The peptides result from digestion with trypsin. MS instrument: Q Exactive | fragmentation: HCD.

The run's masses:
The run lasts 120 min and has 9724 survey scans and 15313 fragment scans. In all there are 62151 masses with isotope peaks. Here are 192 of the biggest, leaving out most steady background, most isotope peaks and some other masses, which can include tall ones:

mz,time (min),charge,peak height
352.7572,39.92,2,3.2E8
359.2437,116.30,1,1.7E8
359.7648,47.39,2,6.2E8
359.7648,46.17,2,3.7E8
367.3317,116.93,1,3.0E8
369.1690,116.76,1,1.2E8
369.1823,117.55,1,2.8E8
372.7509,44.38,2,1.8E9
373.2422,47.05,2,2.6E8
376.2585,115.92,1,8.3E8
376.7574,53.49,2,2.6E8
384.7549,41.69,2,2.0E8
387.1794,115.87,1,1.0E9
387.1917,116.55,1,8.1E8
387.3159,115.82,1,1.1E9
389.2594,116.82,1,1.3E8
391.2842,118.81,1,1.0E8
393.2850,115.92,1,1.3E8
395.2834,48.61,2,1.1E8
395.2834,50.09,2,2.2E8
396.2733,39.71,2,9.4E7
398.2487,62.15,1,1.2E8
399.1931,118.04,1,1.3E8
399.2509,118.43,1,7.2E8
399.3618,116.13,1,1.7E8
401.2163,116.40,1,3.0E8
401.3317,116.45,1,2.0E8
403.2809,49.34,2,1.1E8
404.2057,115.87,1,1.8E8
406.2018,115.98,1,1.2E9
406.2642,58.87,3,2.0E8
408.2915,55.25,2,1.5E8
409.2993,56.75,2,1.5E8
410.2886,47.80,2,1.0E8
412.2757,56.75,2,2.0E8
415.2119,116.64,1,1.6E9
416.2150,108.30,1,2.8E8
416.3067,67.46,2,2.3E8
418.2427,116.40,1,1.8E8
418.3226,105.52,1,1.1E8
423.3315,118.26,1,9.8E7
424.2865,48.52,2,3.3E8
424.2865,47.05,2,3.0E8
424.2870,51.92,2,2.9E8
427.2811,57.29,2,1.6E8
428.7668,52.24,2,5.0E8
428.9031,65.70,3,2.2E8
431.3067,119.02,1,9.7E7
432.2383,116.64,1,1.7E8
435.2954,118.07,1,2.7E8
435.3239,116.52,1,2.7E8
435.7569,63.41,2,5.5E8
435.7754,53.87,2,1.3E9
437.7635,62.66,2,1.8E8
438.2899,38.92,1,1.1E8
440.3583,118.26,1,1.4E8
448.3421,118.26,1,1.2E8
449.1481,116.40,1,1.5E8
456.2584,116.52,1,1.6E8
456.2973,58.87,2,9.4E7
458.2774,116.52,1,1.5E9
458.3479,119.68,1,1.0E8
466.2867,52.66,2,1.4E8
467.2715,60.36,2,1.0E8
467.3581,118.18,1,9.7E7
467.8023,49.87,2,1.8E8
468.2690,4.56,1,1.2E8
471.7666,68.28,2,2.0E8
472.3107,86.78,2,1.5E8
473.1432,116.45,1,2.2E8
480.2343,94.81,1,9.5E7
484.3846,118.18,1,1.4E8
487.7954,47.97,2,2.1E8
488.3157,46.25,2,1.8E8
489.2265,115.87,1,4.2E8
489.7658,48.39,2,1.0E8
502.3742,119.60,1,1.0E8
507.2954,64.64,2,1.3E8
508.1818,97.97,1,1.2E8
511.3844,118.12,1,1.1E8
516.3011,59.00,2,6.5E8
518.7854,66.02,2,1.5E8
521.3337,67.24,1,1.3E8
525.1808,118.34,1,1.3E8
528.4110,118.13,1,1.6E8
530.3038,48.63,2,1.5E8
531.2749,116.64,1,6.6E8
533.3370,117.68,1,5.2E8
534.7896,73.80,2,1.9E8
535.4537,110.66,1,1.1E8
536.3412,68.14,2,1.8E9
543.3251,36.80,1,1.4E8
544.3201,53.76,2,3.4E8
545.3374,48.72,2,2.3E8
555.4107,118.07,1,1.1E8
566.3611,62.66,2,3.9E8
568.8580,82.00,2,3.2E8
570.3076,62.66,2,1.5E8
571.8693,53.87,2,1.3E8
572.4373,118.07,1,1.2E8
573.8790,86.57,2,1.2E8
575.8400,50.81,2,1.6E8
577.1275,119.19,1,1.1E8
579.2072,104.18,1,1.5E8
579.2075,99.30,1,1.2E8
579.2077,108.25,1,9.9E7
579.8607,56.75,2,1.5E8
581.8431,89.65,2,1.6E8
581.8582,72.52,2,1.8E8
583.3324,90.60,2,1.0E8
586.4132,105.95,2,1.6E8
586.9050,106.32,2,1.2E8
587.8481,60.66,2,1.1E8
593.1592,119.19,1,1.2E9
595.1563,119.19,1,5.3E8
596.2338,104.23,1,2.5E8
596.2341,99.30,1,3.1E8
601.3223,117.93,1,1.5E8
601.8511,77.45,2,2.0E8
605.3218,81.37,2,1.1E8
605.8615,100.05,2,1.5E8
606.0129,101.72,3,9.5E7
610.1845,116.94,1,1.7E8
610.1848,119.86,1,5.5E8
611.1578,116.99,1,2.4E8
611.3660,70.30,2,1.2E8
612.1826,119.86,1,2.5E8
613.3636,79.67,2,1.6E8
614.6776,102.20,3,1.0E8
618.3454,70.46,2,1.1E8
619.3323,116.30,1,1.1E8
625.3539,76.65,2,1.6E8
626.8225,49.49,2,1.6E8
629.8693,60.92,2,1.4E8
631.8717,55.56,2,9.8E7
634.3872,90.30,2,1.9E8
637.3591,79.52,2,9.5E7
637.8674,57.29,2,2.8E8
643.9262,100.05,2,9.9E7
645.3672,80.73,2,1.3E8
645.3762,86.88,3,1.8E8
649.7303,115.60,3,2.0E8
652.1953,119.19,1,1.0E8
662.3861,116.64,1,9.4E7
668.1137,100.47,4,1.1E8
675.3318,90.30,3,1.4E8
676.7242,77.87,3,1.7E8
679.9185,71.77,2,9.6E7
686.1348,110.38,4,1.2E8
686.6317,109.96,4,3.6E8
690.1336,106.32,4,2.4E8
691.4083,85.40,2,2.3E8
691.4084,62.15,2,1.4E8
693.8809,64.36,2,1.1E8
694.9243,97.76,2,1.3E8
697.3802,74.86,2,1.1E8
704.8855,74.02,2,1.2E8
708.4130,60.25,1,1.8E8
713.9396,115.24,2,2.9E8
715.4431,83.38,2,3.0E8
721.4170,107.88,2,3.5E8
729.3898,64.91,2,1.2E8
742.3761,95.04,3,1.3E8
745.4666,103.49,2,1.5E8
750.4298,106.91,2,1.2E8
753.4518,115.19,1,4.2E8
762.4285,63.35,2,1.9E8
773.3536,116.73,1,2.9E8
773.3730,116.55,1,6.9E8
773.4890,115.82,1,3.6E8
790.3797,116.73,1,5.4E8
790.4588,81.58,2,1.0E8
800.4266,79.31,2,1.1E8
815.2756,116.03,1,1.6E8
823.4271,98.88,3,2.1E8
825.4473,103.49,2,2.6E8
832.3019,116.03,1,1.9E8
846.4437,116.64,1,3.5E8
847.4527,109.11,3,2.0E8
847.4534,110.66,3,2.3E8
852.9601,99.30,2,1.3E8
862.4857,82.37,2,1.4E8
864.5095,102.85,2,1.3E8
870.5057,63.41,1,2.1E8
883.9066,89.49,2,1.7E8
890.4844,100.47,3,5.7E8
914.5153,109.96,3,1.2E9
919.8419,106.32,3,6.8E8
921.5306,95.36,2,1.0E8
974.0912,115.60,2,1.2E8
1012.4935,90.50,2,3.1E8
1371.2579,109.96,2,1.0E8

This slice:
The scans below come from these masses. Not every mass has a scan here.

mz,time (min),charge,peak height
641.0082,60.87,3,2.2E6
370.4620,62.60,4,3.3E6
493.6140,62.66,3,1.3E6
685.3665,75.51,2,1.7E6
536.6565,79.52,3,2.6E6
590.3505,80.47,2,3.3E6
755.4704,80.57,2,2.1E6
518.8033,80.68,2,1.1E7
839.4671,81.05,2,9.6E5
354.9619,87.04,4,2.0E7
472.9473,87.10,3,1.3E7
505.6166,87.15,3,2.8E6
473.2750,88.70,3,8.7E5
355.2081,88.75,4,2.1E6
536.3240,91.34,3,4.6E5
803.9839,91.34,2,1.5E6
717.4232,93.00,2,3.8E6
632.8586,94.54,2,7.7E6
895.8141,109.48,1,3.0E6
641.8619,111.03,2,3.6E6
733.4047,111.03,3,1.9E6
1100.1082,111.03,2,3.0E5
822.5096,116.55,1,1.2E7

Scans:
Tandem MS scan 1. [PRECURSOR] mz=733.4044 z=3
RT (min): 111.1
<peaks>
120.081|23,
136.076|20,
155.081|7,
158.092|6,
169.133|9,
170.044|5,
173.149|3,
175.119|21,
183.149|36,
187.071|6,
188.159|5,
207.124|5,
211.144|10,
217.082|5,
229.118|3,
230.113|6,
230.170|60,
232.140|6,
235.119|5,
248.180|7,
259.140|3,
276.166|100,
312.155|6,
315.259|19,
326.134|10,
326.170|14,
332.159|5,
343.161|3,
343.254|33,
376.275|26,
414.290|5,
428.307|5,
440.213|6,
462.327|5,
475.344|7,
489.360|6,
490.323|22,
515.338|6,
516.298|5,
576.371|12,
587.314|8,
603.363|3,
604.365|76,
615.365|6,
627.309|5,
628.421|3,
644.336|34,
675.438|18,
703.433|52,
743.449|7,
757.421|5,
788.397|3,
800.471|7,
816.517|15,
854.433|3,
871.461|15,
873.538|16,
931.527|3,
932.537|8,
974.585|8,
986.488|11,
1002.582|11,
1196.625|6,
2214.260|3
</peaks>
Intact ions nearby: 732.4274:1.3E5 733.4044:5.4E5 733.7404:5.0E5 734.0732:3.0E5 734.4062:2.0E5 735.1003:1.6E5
ID: (tmt)-IFNVLGEPIDNLGPVDTR [99%]
Identified fragments:
immonium F	120.081
internal GP	155.081
y1-NH3	158.092
y1	175.119
internal PI-CO	183.149
internal GE	187.071
internal PI	211.144
internal DT	217.082
internal ID	229.118
tag ion	230.170
y2-NH3	259.140
y2	276.166
internal PVD	312.155
a1	315.259
internal PID	326.170
internal IDN	343.161
b1	343.254
internal PIDN	440.213
a2	462.327
b2	490.323
a3	576.371
y5	587.314
b3	604.365
y6-NH3	627.309
y6	644.336
a4	675.438
b4	703.433
y7	757.421
b5	816.517
y8-NH3	854.433
y8	871.461
b6	873.538
a7	974.585
y9	986.488
b7	1002.582
y11	1196.625

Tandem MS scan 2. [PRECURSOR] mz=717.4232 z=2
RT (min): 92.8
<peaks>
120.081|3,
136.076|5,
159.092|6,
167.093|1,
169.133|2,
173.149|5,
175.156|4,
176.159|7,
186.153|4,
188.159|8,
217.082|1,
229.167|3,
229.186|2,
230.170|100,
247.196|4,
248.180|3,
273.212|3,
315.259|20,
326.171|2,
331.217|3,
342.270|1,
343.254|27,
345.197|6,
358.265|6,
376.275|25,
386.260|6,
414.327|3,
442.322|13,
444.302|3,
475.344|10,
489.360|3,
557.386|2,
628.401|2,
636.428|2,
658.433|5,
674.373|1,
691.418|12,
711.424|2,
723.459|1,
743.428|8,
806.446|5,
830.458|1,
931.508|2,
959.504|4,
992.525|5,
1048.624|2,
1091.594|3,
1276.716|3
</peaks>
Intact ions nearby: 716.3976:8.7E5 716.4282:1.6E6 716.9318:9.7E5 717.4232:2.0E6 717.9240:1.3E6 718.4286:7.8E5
ID: (tmt)-IVWDSEVK(tmt) [99%]
Identified fragments:
immonium W	159.092
internal SE	217.082
tag ion	230.170
a1	315.259
b1	343.254
y1-H2O	358.265
y1	376.275
a2	414.327
b2	442.322
y2	475.344
b3	628.401
y4	691.418
b4	743.428
y5	806.446
b5	830.458
a6	931.508
b6	959.504
y6	992.525
y7	1091.594

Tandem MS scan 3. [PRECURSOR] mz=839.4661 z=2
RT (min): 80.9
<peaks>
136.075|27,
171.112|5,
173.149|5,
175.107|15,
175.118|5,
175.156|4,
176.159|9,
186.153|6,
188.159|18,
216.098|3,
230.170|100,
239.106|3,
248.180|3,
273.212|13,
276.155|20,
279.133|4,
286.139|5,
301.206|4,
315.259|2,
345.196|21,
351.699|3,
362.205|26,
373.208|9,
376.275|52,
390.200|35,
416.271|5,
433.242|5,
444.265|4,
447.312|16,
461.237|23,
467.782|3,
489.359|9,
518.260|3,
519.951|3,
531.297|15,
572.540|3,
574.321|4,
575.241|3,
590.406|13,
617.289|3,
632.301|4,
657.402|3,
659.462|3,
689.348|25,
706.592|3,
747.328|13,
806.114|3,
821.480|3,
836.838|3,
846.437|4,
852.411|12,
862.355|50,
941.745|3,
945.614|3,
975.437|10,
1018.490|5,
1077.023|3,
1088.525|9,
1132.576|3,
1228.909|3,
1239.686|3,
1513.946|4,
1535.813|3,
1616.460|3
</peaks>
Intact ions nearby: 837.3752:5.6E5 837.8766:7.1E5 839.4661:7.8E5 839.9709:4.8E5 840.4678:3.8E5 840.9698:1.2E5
ID: (tmt)-C(cam)AGNDDIITIK(tmt) [99%]
Identified fragments:
tag ion	230.170
a1	362.205
y1	376.275
b1	390.200
a2	433.242
b2	461.237
y2	489.359
b3	518.260
y3	590.406
b4	632.301
b5	747.328
b6	862.355
b7	975.437
b8	1088.525

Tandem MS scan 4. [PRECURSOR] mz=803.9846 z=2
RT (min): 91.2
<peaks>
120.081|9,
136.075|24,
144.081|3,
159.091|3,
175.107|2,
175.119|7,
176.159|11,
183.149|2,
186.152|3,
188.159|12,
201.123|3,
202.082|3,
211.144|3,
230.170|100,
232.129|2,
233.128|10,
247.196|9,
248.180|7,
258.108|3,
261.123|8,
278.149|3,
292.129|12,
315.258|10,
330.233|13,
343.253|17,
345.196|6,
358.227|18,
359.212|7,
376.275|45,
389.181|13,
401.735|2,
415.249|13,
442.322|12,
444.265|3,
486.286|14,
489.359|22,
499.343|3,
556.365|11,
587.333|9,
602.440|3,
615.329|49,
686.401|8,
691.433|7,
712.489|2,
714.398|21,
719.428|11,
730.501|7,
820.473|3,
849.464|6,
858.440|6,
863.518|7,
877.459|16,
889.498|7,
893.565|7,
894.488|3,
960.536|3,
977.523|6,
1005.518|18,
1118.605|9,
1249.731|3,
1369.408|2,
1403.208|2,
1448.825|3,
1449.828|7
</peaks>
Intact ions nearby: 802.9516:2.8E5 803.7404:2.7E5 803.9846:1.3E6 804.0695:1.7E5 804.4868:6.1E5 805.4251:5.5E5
ID: (tmt)-QGAEVYQILK(tmt) [99%]
Identified fragments:
immonium Y	136.075
tag ion	230.170
internal GAE	258.108
internal YQ	292.129
a1	330.233
b1	358.227
y1	376.275
b2	415.249
b3	486.286
y2	489.359
a4	587.333
y3	602.440
b4	615.329
a5	686.401
y4-H2O	712.489
b5	714.398
y4	730.501
a6	849.464
b6	877.459
y5	893.565
a7	977.523
b7	1005.518
b8	1118.605
y9	1249.731

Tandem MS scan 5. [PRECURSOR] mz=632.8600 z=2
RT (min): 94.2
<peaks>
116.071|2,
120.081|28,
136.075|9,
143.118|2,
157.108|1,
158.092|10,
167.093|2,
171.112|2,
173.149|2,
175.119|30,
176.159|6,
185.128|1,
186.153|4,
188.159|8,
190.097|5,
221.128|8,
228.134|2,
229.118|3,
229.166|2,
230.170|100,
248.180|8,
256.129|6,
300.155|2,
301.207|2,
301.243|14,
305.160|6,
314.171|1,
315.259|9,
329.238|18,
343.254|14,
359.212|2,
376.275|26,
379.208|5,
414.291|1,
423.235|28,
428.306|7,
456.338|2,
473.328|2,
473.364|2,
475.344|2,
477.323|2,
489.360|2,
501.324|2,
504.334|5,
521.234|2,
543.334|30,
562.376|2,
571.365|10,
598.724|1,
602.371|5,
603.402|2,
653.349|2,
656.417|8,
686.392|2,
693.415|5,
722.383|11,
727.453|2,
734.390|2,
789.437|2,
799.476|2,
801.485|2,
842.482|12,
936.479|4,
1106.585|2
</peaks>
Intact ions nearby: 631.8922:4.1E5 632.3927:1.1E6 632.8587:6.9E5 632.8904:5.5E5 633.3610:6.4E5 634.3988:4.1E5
ID: (tmt)-VVDIADTFR [75%] / something else [25%]
Identified fragments:
immonium F	120.081
y1-H2O	157.108
y1-NH3	158.092
y1	175.119
internal IA	185.128
internal DI	229.118
tag ion	230.170
internal DIA	300.155
a1	301.243
y2-NH3	305.160
b1	329.238
y3	423.235
b2	428.306
y4-NH3	521.234
b3	543.334
b4	656.417
y6	722.383
b5	727.453
b6	842.482
y8	936.479

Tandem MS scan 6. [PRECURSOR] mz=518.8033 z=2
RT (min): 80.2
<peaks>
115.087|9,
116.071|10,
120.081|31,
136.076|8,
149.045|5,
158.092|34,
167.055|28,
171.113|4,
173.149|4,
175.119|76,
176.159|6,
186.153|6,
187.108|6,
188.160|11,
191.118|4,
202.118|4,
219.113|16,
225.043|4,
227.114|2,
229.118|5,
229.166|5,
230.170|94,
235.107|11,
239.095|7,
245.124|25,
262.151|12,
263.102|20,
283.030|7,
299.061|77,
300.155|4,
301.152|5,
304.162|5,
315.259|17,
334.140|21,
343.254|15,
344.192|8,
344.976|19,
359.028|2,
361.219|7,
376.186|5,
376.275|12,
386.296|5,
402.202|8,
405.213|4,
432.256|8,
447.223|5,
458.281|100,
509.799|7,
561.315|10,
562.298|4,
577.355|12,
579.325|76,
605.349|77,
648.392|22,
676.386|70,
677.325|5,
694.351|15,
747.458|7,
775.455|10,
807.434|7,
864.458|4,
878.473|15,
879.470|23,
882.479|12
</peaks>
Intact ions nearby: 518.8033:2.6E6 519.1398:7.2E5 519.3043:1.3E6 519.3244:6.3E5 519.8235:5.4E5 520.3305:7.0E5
ID: (tmt)-LDFAVSR [99%]
Identified fragments:
immonium F	120.081
y1-NH3	158.092
internal AV	171.113
y1	175.119
internal VS	187.108
internal FA-CO	191.118
internal FA	219.113
tag ion	230.170
internal DF-CO	235.107
y2-NH3	245.124
y2	262.151
internal DF	263.102
a1	315.259
internal DFA	334.140
b1	343.254
y3-NH3	344.192
y3	361.219
internal FAVS	405.213
y4	432.256
b2	458.281
precursor-H2O++	509.799
y5-H2O	561.315
y5-NH3	562.298
a3	577.355
y5	579.325
b3	605.349
a4	648.392
b4	676.386
y6-NH3	677.325
y6	694.351
a5	747.458
b5	775.455

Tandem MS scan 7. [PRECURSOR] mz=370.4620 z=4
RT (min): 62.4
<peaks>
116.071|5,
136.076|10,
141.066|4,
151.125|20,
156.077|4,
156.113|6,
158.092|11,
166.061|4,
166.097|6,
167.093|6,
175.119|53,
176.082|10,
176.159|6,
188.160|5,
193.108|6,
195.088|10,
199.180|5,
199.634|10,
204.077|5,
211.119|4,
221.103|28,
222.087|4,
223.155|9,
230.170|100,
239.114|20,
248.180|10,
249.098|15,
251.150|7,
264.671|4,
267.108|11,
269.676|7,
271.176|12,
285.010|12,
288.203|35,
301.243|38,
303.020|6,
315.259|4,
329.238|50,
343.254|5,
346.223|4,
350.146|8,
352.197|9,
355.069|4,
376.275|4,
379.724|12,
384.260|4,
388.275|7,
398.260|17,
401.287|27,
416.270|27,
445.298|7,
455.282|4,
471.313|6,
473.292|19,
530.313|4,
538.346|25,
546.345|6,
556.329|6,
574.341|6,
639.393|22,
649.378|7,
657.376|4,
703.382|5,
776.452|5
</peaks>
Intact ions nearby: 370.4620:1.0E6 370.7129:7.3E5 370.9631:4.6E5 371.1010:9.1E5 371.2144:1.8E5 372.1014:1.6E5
ID: (tmt)-VSGTEHTHILR [99%]
Identified fragments:
y1-NH3	158.092
y1	175.119
internal HT-CO	211.119
internal HT-H2O	221.103
internal HI-CO	223.155
tag ion	230.170
internal HT	239.114
internal EH-H2O	249.098
internal HI	251.150
internal EH	267.108
y4++	269.676
y2-NH3	271.176
y2	288.203
a1	301.243
b1	329.238
internal THI	352.197
y6-H2O++	379.724
y3-NH3	384.260
a2	388.275
b2-H2O	398.260
y3	401.287
b2	416.270
a3	445.298
b3-H2O	455.282
b3	473.292
y4	538.346
a4	546.345
b4-H2O	556.329
b4	574.341
y5	639.393
b5	703.382
y6	776.452

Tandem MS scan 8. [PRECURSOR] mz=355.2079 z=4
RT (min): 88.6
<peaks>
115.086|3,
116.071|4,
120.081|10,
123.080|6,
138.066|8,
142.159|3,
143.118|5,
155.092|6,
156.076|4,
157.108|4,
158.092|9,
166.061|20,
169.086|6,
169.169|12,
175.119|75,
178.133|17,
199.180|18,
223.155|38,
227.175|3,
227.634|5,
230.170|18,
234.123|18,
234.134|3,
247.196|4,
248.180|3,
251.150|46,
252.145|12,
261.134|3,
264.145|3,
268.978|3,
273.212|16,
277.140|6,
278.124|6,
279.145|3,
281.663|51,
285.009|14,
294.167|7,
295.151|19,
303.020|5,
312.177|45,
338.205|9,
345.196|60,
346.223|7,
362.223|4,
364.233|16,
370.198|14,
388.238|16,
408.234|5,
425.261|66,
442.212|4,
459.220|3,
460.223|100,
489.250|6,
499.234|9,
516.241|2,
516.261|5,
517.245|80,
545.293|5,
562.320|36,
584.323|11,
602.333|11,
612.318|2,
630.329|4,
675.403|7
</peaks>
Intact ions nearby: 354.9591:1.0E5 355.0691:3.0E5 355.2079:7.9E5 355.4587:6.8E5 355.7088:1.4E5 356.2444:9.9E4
ID: (tmt)-DN(deam)GLLLHIHR [99%]
Identified fragments:
y1-H2O	157.108
y1-NH3	158.092
y1	175.119
internal LL-CO	199.180
internal LH-CO	223.155
internal LL	227.175
tag ion	230.170
internal LH	251.150
y4++	281.663
y2-H2O	294.167
y2-NH3	295.151
y2	312.177
y5++	338.205
b1	345.196
internal LLH	364.233
y3-NH3	408.234
y3	425.261
b2-H2O	442.212
b2	460.223
a3	489.250
b3-H2O	499.234
b3	517.245
y4-NH3	545.293
y4	562.320
a4	602.333
b4-H2O	612.318
b4	630.329
y5	675.403

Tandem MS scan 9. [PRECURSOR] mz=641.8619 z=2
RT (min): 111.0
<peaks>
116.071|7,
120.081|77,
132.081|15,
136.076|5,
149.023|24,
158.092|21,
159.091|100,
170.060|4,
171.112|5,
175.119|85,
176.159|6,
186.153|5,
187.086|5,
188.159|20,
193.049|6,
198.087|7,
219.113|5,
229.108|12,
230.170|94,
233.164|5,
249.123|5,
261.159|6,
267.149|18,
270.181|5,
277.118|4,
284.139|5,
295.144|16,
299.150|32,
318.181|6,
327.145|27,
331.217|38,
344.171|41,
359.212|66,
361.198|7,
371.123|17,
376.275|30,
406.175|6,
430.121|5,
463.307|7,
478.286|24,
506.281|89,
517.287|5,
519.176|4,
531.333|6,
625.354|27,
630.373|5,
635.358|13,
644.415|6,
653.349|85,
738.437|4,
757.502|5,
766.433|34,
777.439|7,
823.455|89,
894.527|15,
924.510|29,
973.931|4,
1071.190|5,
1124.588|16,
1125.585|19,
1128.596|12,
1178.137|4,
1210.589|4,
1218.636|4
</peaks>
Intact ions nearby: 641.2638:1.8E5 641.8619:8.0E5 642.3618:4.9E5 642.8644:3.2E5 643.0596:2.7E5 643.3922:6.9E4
ID: (tmt)-EFFLGVWR [99%]
Identified fragments:
immonium F	120.081
y1-NH3	158.092
immonium W	159.091
internal LG	171.112
y1	175.119
tag ion	230.170
internal FL-CO	233.164
internal FL	261.159
internal FF-CO	267.149
internal LGV	270.181
internal FF	295.144
internal FLG	318.181
a1	331.217
y2-NH3	344.171
b1	359.212
y2	361.198
a2	478.286
b2	506.281
y4	517.287
a3	625.354
y5	630.373
b3	653.349
a4	738.437
b4	766.433
y6	777.439
b5	823.455
y7	924.510

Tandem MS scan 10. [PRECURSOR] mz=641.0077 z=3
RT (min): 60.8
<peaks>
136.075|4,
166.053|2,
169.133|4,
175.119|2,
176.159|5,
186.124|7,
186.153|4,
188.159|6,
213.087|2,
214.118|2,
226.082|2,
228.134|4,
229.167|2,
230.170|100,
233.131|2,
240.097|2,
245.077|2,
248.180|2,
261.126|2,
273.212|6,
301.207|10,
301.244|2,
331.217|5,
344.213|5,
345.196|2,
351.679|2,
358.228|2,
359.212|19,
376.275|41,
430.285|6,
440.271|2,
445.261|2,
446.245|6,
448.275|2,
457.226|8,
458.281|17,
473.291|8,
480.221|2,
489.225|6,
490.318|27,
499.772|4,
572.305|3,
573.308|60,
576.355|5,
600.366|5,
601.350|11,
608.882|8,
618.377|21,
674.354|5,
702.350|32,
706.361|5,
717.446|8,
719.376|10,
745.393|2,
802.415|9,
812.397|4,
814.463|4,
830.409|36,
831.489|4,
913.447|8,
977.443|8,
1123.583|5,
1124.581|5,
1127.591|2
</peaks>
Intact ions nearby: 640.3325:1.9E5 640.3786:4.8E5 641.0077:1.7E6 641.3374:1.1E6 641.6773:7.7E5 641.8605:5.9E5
ID: (tmt)-EVDEQM(ox)INVQNK(tmt) [50%] / (tmt)-EVDEQM(ox)LNVQNK(tmt) [50%]
These differ only by I and L, which have the same mass.
Identified fragments (best match):
internal NV-CO	186.124
internal NV	214.118
internal IN	228.134
tag ion	230.170
internal M(ox)I-CO	233.131
internal DE	245.077
internal M(ox)I	261.126
a1	331.217
b1	359.212
y1	376.275
a2	430.285
b2-H2O	440.271
b2	458.281
y2-NH3	473.291
y2	490.318
b3	573.308
y3-H2O	600.366
y3-NH3	601.350
y3	618.377
a4	674.354
b4	702.350
y4	717.446
a5	802.415
b5-H2O	812.397
y5-NH3	814.463
b5	830.409
y5	831.489
b6-CH4SO	913.447
b6	977.443

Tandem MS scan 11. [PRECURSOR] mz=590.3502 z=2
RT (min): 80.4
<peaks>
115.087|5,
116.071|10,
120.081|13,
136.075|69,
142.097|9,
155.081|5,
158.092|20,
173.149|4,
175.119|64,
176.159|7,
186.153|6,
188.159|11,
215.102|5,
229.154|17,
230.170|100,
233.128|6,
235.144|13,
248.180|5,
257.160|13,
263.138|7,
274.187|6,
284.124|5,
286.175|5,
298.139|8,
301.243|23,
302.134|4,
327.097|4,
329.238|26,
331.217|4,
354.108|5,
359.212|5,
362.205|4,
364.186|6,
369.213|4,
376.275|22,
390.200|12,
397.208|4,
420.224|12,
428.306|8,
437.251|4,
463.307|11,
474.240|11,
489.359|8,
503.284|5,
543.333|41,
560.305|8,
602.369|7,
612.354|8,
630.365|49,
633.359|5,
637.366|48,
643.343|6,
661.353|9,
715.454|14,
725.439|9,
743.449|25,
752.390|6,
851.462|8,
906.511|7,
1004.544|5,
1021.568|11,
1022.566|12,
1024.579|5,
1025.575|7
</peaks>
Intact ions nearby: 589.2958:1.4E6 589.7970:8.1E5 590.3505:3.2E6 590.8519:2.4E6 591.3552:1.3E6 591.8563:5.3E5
ID: (tmt)-VVDSLYVR [99%]
Identified fragments:
immonium Y	136.075
y1-NH3	158.092
y1	175.119
internal VD	215.102
tag ion	230.170
internal YV-CO	235.144
y2-NH3	257.160
internal YV	263.138
y2	274.187
internal VDS-H2O	284.124
a1	301.243
internal VDS	302.134
b1	329.238
internal SLY	364.186
y3-NH3	420.224
b2	428.306
y3	437.251
b3	543.333
a4	602.369
b4-H2O	612.354
b4	630.365
y5	637.366
a5	715.454
b5-H2O	725.439
b5	743.449
y6	752.390
y7	851.462
b6	906.511

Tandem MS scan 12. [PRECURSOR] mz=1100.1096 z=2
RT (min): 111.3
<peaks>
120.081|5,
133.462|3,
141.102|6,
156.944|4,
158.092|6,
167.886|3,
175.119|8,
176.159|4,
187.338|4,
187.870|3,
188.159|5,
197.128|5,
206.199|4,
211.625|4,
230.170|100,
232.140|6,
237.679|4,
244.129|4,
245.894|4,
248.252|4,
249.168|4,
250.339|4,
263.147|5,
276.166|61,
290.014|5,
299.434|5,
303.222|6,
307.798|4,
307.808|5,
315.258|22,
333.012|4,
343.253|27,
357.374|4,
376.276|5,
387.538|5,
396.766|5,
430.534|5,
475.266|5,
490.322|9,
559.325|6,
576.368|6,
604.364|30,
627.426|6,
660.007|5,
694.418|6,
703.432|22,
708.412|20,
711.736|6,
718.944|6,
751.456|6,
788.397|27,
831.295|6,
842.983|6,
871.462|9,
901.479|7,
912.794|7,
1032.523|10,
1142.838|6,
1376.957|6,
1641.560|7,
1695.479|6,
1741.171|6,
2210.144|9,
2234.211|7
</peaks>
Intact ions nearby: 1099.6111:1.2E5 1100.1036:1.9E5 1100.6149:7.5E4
ID: (tmt)-IFNVLGEPIDNLGPVDTR picked at isotope +1 [85%] / something else [15%]
Identified fragments:
immonium F	120.081
y1-NH3	158.092
y1	175.119
tag ion	230.170
y2	276.166
a1	315.258
b1	343.253
b2	490.322
a3	576.368
b3	604.364
b4	703.432
y8	871.462

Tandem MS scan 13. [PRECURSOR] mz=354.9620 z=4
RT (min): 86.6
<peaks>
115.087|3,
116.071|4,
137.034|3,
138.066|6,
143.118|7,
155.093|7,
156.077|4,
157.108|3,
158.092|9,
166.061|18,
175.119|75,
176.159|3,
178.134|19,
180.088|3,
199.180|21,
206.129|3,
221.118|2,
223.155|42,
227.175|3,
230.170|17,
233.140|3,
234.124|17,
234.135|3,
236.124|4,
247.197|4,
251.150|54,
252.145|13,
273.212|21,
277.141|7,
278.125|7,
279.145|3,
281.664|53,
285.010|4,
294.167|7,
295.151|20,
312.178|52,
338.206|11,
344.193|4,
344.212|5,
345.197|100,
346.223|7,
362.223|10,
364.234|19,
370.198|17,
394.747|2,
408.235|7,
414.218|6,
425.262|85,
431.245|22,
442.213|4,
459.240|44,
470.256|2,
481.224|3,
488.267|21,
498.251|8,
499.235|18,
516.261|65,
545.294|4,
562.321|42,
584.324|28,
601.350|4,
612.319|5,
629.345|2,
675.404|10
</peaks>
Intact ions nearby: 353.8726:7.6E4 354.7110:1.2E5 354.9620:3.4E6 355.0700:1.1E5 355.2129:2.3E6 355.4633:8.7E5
Against scan 8, the neutral mass is about 0.98 Da lighter. Recurring here: scan 8's b1, y1, y2, y3, y4, y4++, y5 and y5++. Shifted by that mass: that scan's b2 to 459.240, b3 to 516.261, b4 to 629.345.
ID: (tmt)-DNGLLLHIHR [99%]
Identified fragments:
y1-H2O	157.108
y1-NH3	158.092
y1	175.119
internal LL-CO	199.180
internal LH-CO	223.155
internal LL	227.175
tag ion	230.170
internal LH	251.150
y4++	281.664
y2-H2O	294.167
y2-NH3	295.151
y2	312.178
y5++	338.206
b1	345.197
internal LLH	364.234
y6++	394.747
y3-NH3	408.235
y3	425.262
a2	431.245
b2-NH3	442.213
b2	459.240
a3	488.267
b3-H2O	498.251
b3-NH3	499.235
b3	516.261
y4-NH3	545.294
y4	562.321
a4	601.350
b4-NH3	612.319
b4	629.345
y5	675.404

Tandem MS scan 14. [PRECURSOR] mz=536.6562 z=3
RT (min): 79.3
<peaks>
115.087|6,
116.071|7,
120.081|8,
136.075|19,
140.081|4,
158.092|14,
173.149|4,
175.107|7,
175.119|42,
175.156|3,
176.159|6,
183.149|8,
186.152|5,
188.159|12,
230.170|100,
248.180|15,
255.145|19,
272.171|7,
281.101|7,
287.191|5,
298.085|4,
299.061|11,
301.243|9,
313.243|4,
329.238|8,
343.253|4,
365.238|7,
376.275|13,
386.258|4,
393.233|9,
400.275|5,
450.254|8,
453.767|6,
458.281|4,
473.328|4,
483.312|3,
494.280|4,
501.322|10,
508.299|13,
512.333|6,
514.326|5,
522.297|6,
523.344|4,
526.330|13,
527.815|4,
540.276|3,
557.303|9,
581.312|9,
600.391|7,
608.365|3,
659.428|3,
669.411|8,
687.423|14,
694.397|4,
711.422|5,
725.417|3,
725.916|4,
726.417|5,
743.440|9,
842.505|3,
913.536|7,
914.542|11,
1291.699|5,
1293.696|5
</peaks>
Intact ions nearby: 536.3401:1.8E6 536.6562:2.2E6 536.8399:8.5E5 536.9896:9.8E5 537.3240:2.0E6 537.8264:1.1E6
ID: (tmt)-YTSIK(tmt)PLGDR [99%]
Identified fragments:
immonium Y	136.075
y1-NH3	158.092
y1	175.119
tag ion	230.170
a1	365.238
b1	393.233
b2	494.280
y7++	514.326
b5++	526.330
y5-NH3	540.276
y5	557.303
b3	581.312
y9++	608.365
internal TSIK(tmt)	659.428
b4	694.397

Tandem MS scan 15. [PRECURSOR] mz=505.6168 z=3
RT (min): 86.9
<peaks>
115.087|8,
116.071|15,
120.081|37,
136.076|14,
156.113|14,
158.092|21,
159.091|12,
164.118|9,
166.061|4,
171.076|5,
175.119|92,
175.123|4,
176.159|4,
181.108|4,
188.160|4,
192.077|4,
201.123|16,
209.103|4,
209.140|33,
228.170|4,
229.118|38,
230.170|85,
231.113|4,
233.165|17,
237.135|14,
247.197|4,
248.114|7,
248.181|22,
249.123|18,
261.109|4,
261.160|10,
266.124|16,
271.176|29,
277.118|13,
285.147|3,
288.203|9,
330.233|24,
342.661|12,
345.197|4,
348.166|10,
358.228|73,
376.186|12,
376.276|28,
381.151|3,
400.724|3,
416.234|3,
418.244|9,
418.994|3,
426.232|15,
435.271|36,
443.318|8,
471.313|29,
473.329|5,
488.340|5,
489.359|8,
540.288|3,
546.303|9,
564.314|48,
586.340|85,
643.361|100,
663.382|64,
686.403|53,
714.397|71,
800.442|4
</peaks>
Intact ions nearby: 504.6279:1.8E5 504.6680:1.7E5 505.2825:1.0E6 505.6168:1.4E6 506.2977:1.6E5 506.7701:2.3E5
ID: (tmt)-QLDGAHVEFLR picked at isotope +1 [99%]
Identified fragments:
immonium F	120.081
y1-NH3	158.092
y1	175.119
internal AH-CO	181.108
internal LD-CO	201.123
internal AH	209.103
internal HV-CO	209.140
internal LD	229.118
tag ion	230.170
internal FL-CO	233.165
internal HV	237.135
internal EF-CO	249.123
internal FL	261.160
internal GAH	266.124
y2-NH3	271.176
internal EF	277.118
y2	288.203
a1	330.233
b1	358.228
internal VEF	376.186
internal DGAH	381.151
y6++	400.724
y3-NH3	418.244
b6++	426.232
y3	435.271
a2	443.318
b2	471.313
b8++	540.288
y4-H2O	546.303
y4	564.314
b3	586.340
b4	643.361
y5	663.382
a5	686.403
b5	714.397
y6	800.442

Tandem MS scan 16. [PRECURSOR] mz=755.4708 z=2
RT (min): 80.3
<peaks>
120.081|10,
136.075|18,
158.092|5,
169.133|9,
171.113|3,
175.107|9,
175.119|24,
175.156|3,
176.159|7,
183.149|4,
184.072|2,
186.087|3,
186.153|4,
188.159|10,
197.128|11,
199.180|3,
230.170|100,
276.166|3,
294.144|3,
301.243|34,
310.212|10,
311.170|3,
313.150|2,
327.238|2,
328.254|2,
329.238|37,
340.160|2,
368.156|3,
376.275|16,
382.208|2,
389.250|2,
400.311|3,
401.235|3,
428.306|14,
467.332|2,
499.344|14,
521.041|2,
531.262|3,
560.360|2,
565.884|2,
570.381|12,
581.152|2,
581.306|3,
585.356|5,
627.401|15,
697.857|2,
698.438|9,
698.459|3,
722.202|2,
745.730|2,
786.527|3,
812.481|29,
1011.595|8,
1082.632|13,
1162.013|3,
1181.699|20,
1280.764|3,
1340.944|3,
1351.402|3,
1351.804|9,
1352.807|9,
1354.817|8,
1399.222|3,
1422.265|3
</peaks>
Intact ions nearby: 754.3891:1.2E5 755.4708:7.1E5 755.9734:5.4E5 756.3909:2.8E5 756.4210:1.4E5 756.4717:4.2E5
ID: (tmt)-VVAAGANPVLITR [99%]
Identified fragments:
y1-NH3	158.092
internal PV-CO	169.133
internal VA	171.113
y1	175.119
internal AN	186.087
internal PV	197.128
tag ion	230.170
y2	276.166
a1	301.243
internal PVL	310.212
internal NPV	311.170
b1	329.238
internal GANP	340.160
internal ANPV	382.208
y3	389.250
a2	400.311
b2	428.306
b3	499.344
b4	570.381
b5	627.401
b6	698.438
y6	698.459
b7	812.481
y10	1011.595
y11	1082.632
y12	1181.699

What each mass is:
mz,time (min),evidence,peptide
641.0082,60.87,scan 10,(tmt)-EVDEQM(ox)INVQNK(tmt) (I or L uncertain)
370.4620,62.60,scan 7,(tmt)-VSGTEHTHILR
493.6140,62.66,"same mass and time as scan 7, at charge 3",(tmt)-VSGTEHTHILR
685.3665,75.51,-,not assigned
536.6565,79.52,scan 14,(tmt)-YTSIK(tmt)PLGDR
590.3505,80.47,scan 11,(tmt)-VVDSLYVR
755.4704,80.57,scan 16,(tmt)-VVAAGANPVLITR
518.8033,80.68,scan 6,(tmt)-LDFAVSR
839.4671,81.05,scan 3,(tmt)-C(cam)AGNDDIITIK(tmt)
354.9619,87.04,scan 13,(tmt)-DNGLLLHIHR
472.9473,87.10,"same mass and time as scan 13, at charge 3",(tmt)-DNGLLLHIHR
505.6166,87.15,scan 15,(tmt)-QLDGAHVEFLR picked at isotope +1
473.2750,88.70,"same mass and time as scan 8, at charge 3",(tmt)-DN(deam)GLLLHIHR
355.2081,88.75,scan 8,(tmt)-DN(deam)GLLLHIHR
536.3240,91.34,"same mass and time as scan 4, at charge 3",(tmt)-QGAEVYQILK(tmt)
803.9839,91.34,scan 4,(tmt)-QGAEVYQILK(tmt)
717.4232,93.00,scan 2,(tmt)-IVWDSEVK(tmt)
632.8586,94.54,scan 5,(tmt)-VVDIADTFR (uncertain)
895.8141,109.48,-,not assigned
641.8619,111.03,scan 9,(tmt)-EFFLGVWR
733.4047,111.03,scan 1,(tmt)-IFNVLGEPIDNLGPVDTR
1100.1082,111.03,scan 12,(tmt)-IFNVLGEPIDNLGPVDTR picked at isotope +1
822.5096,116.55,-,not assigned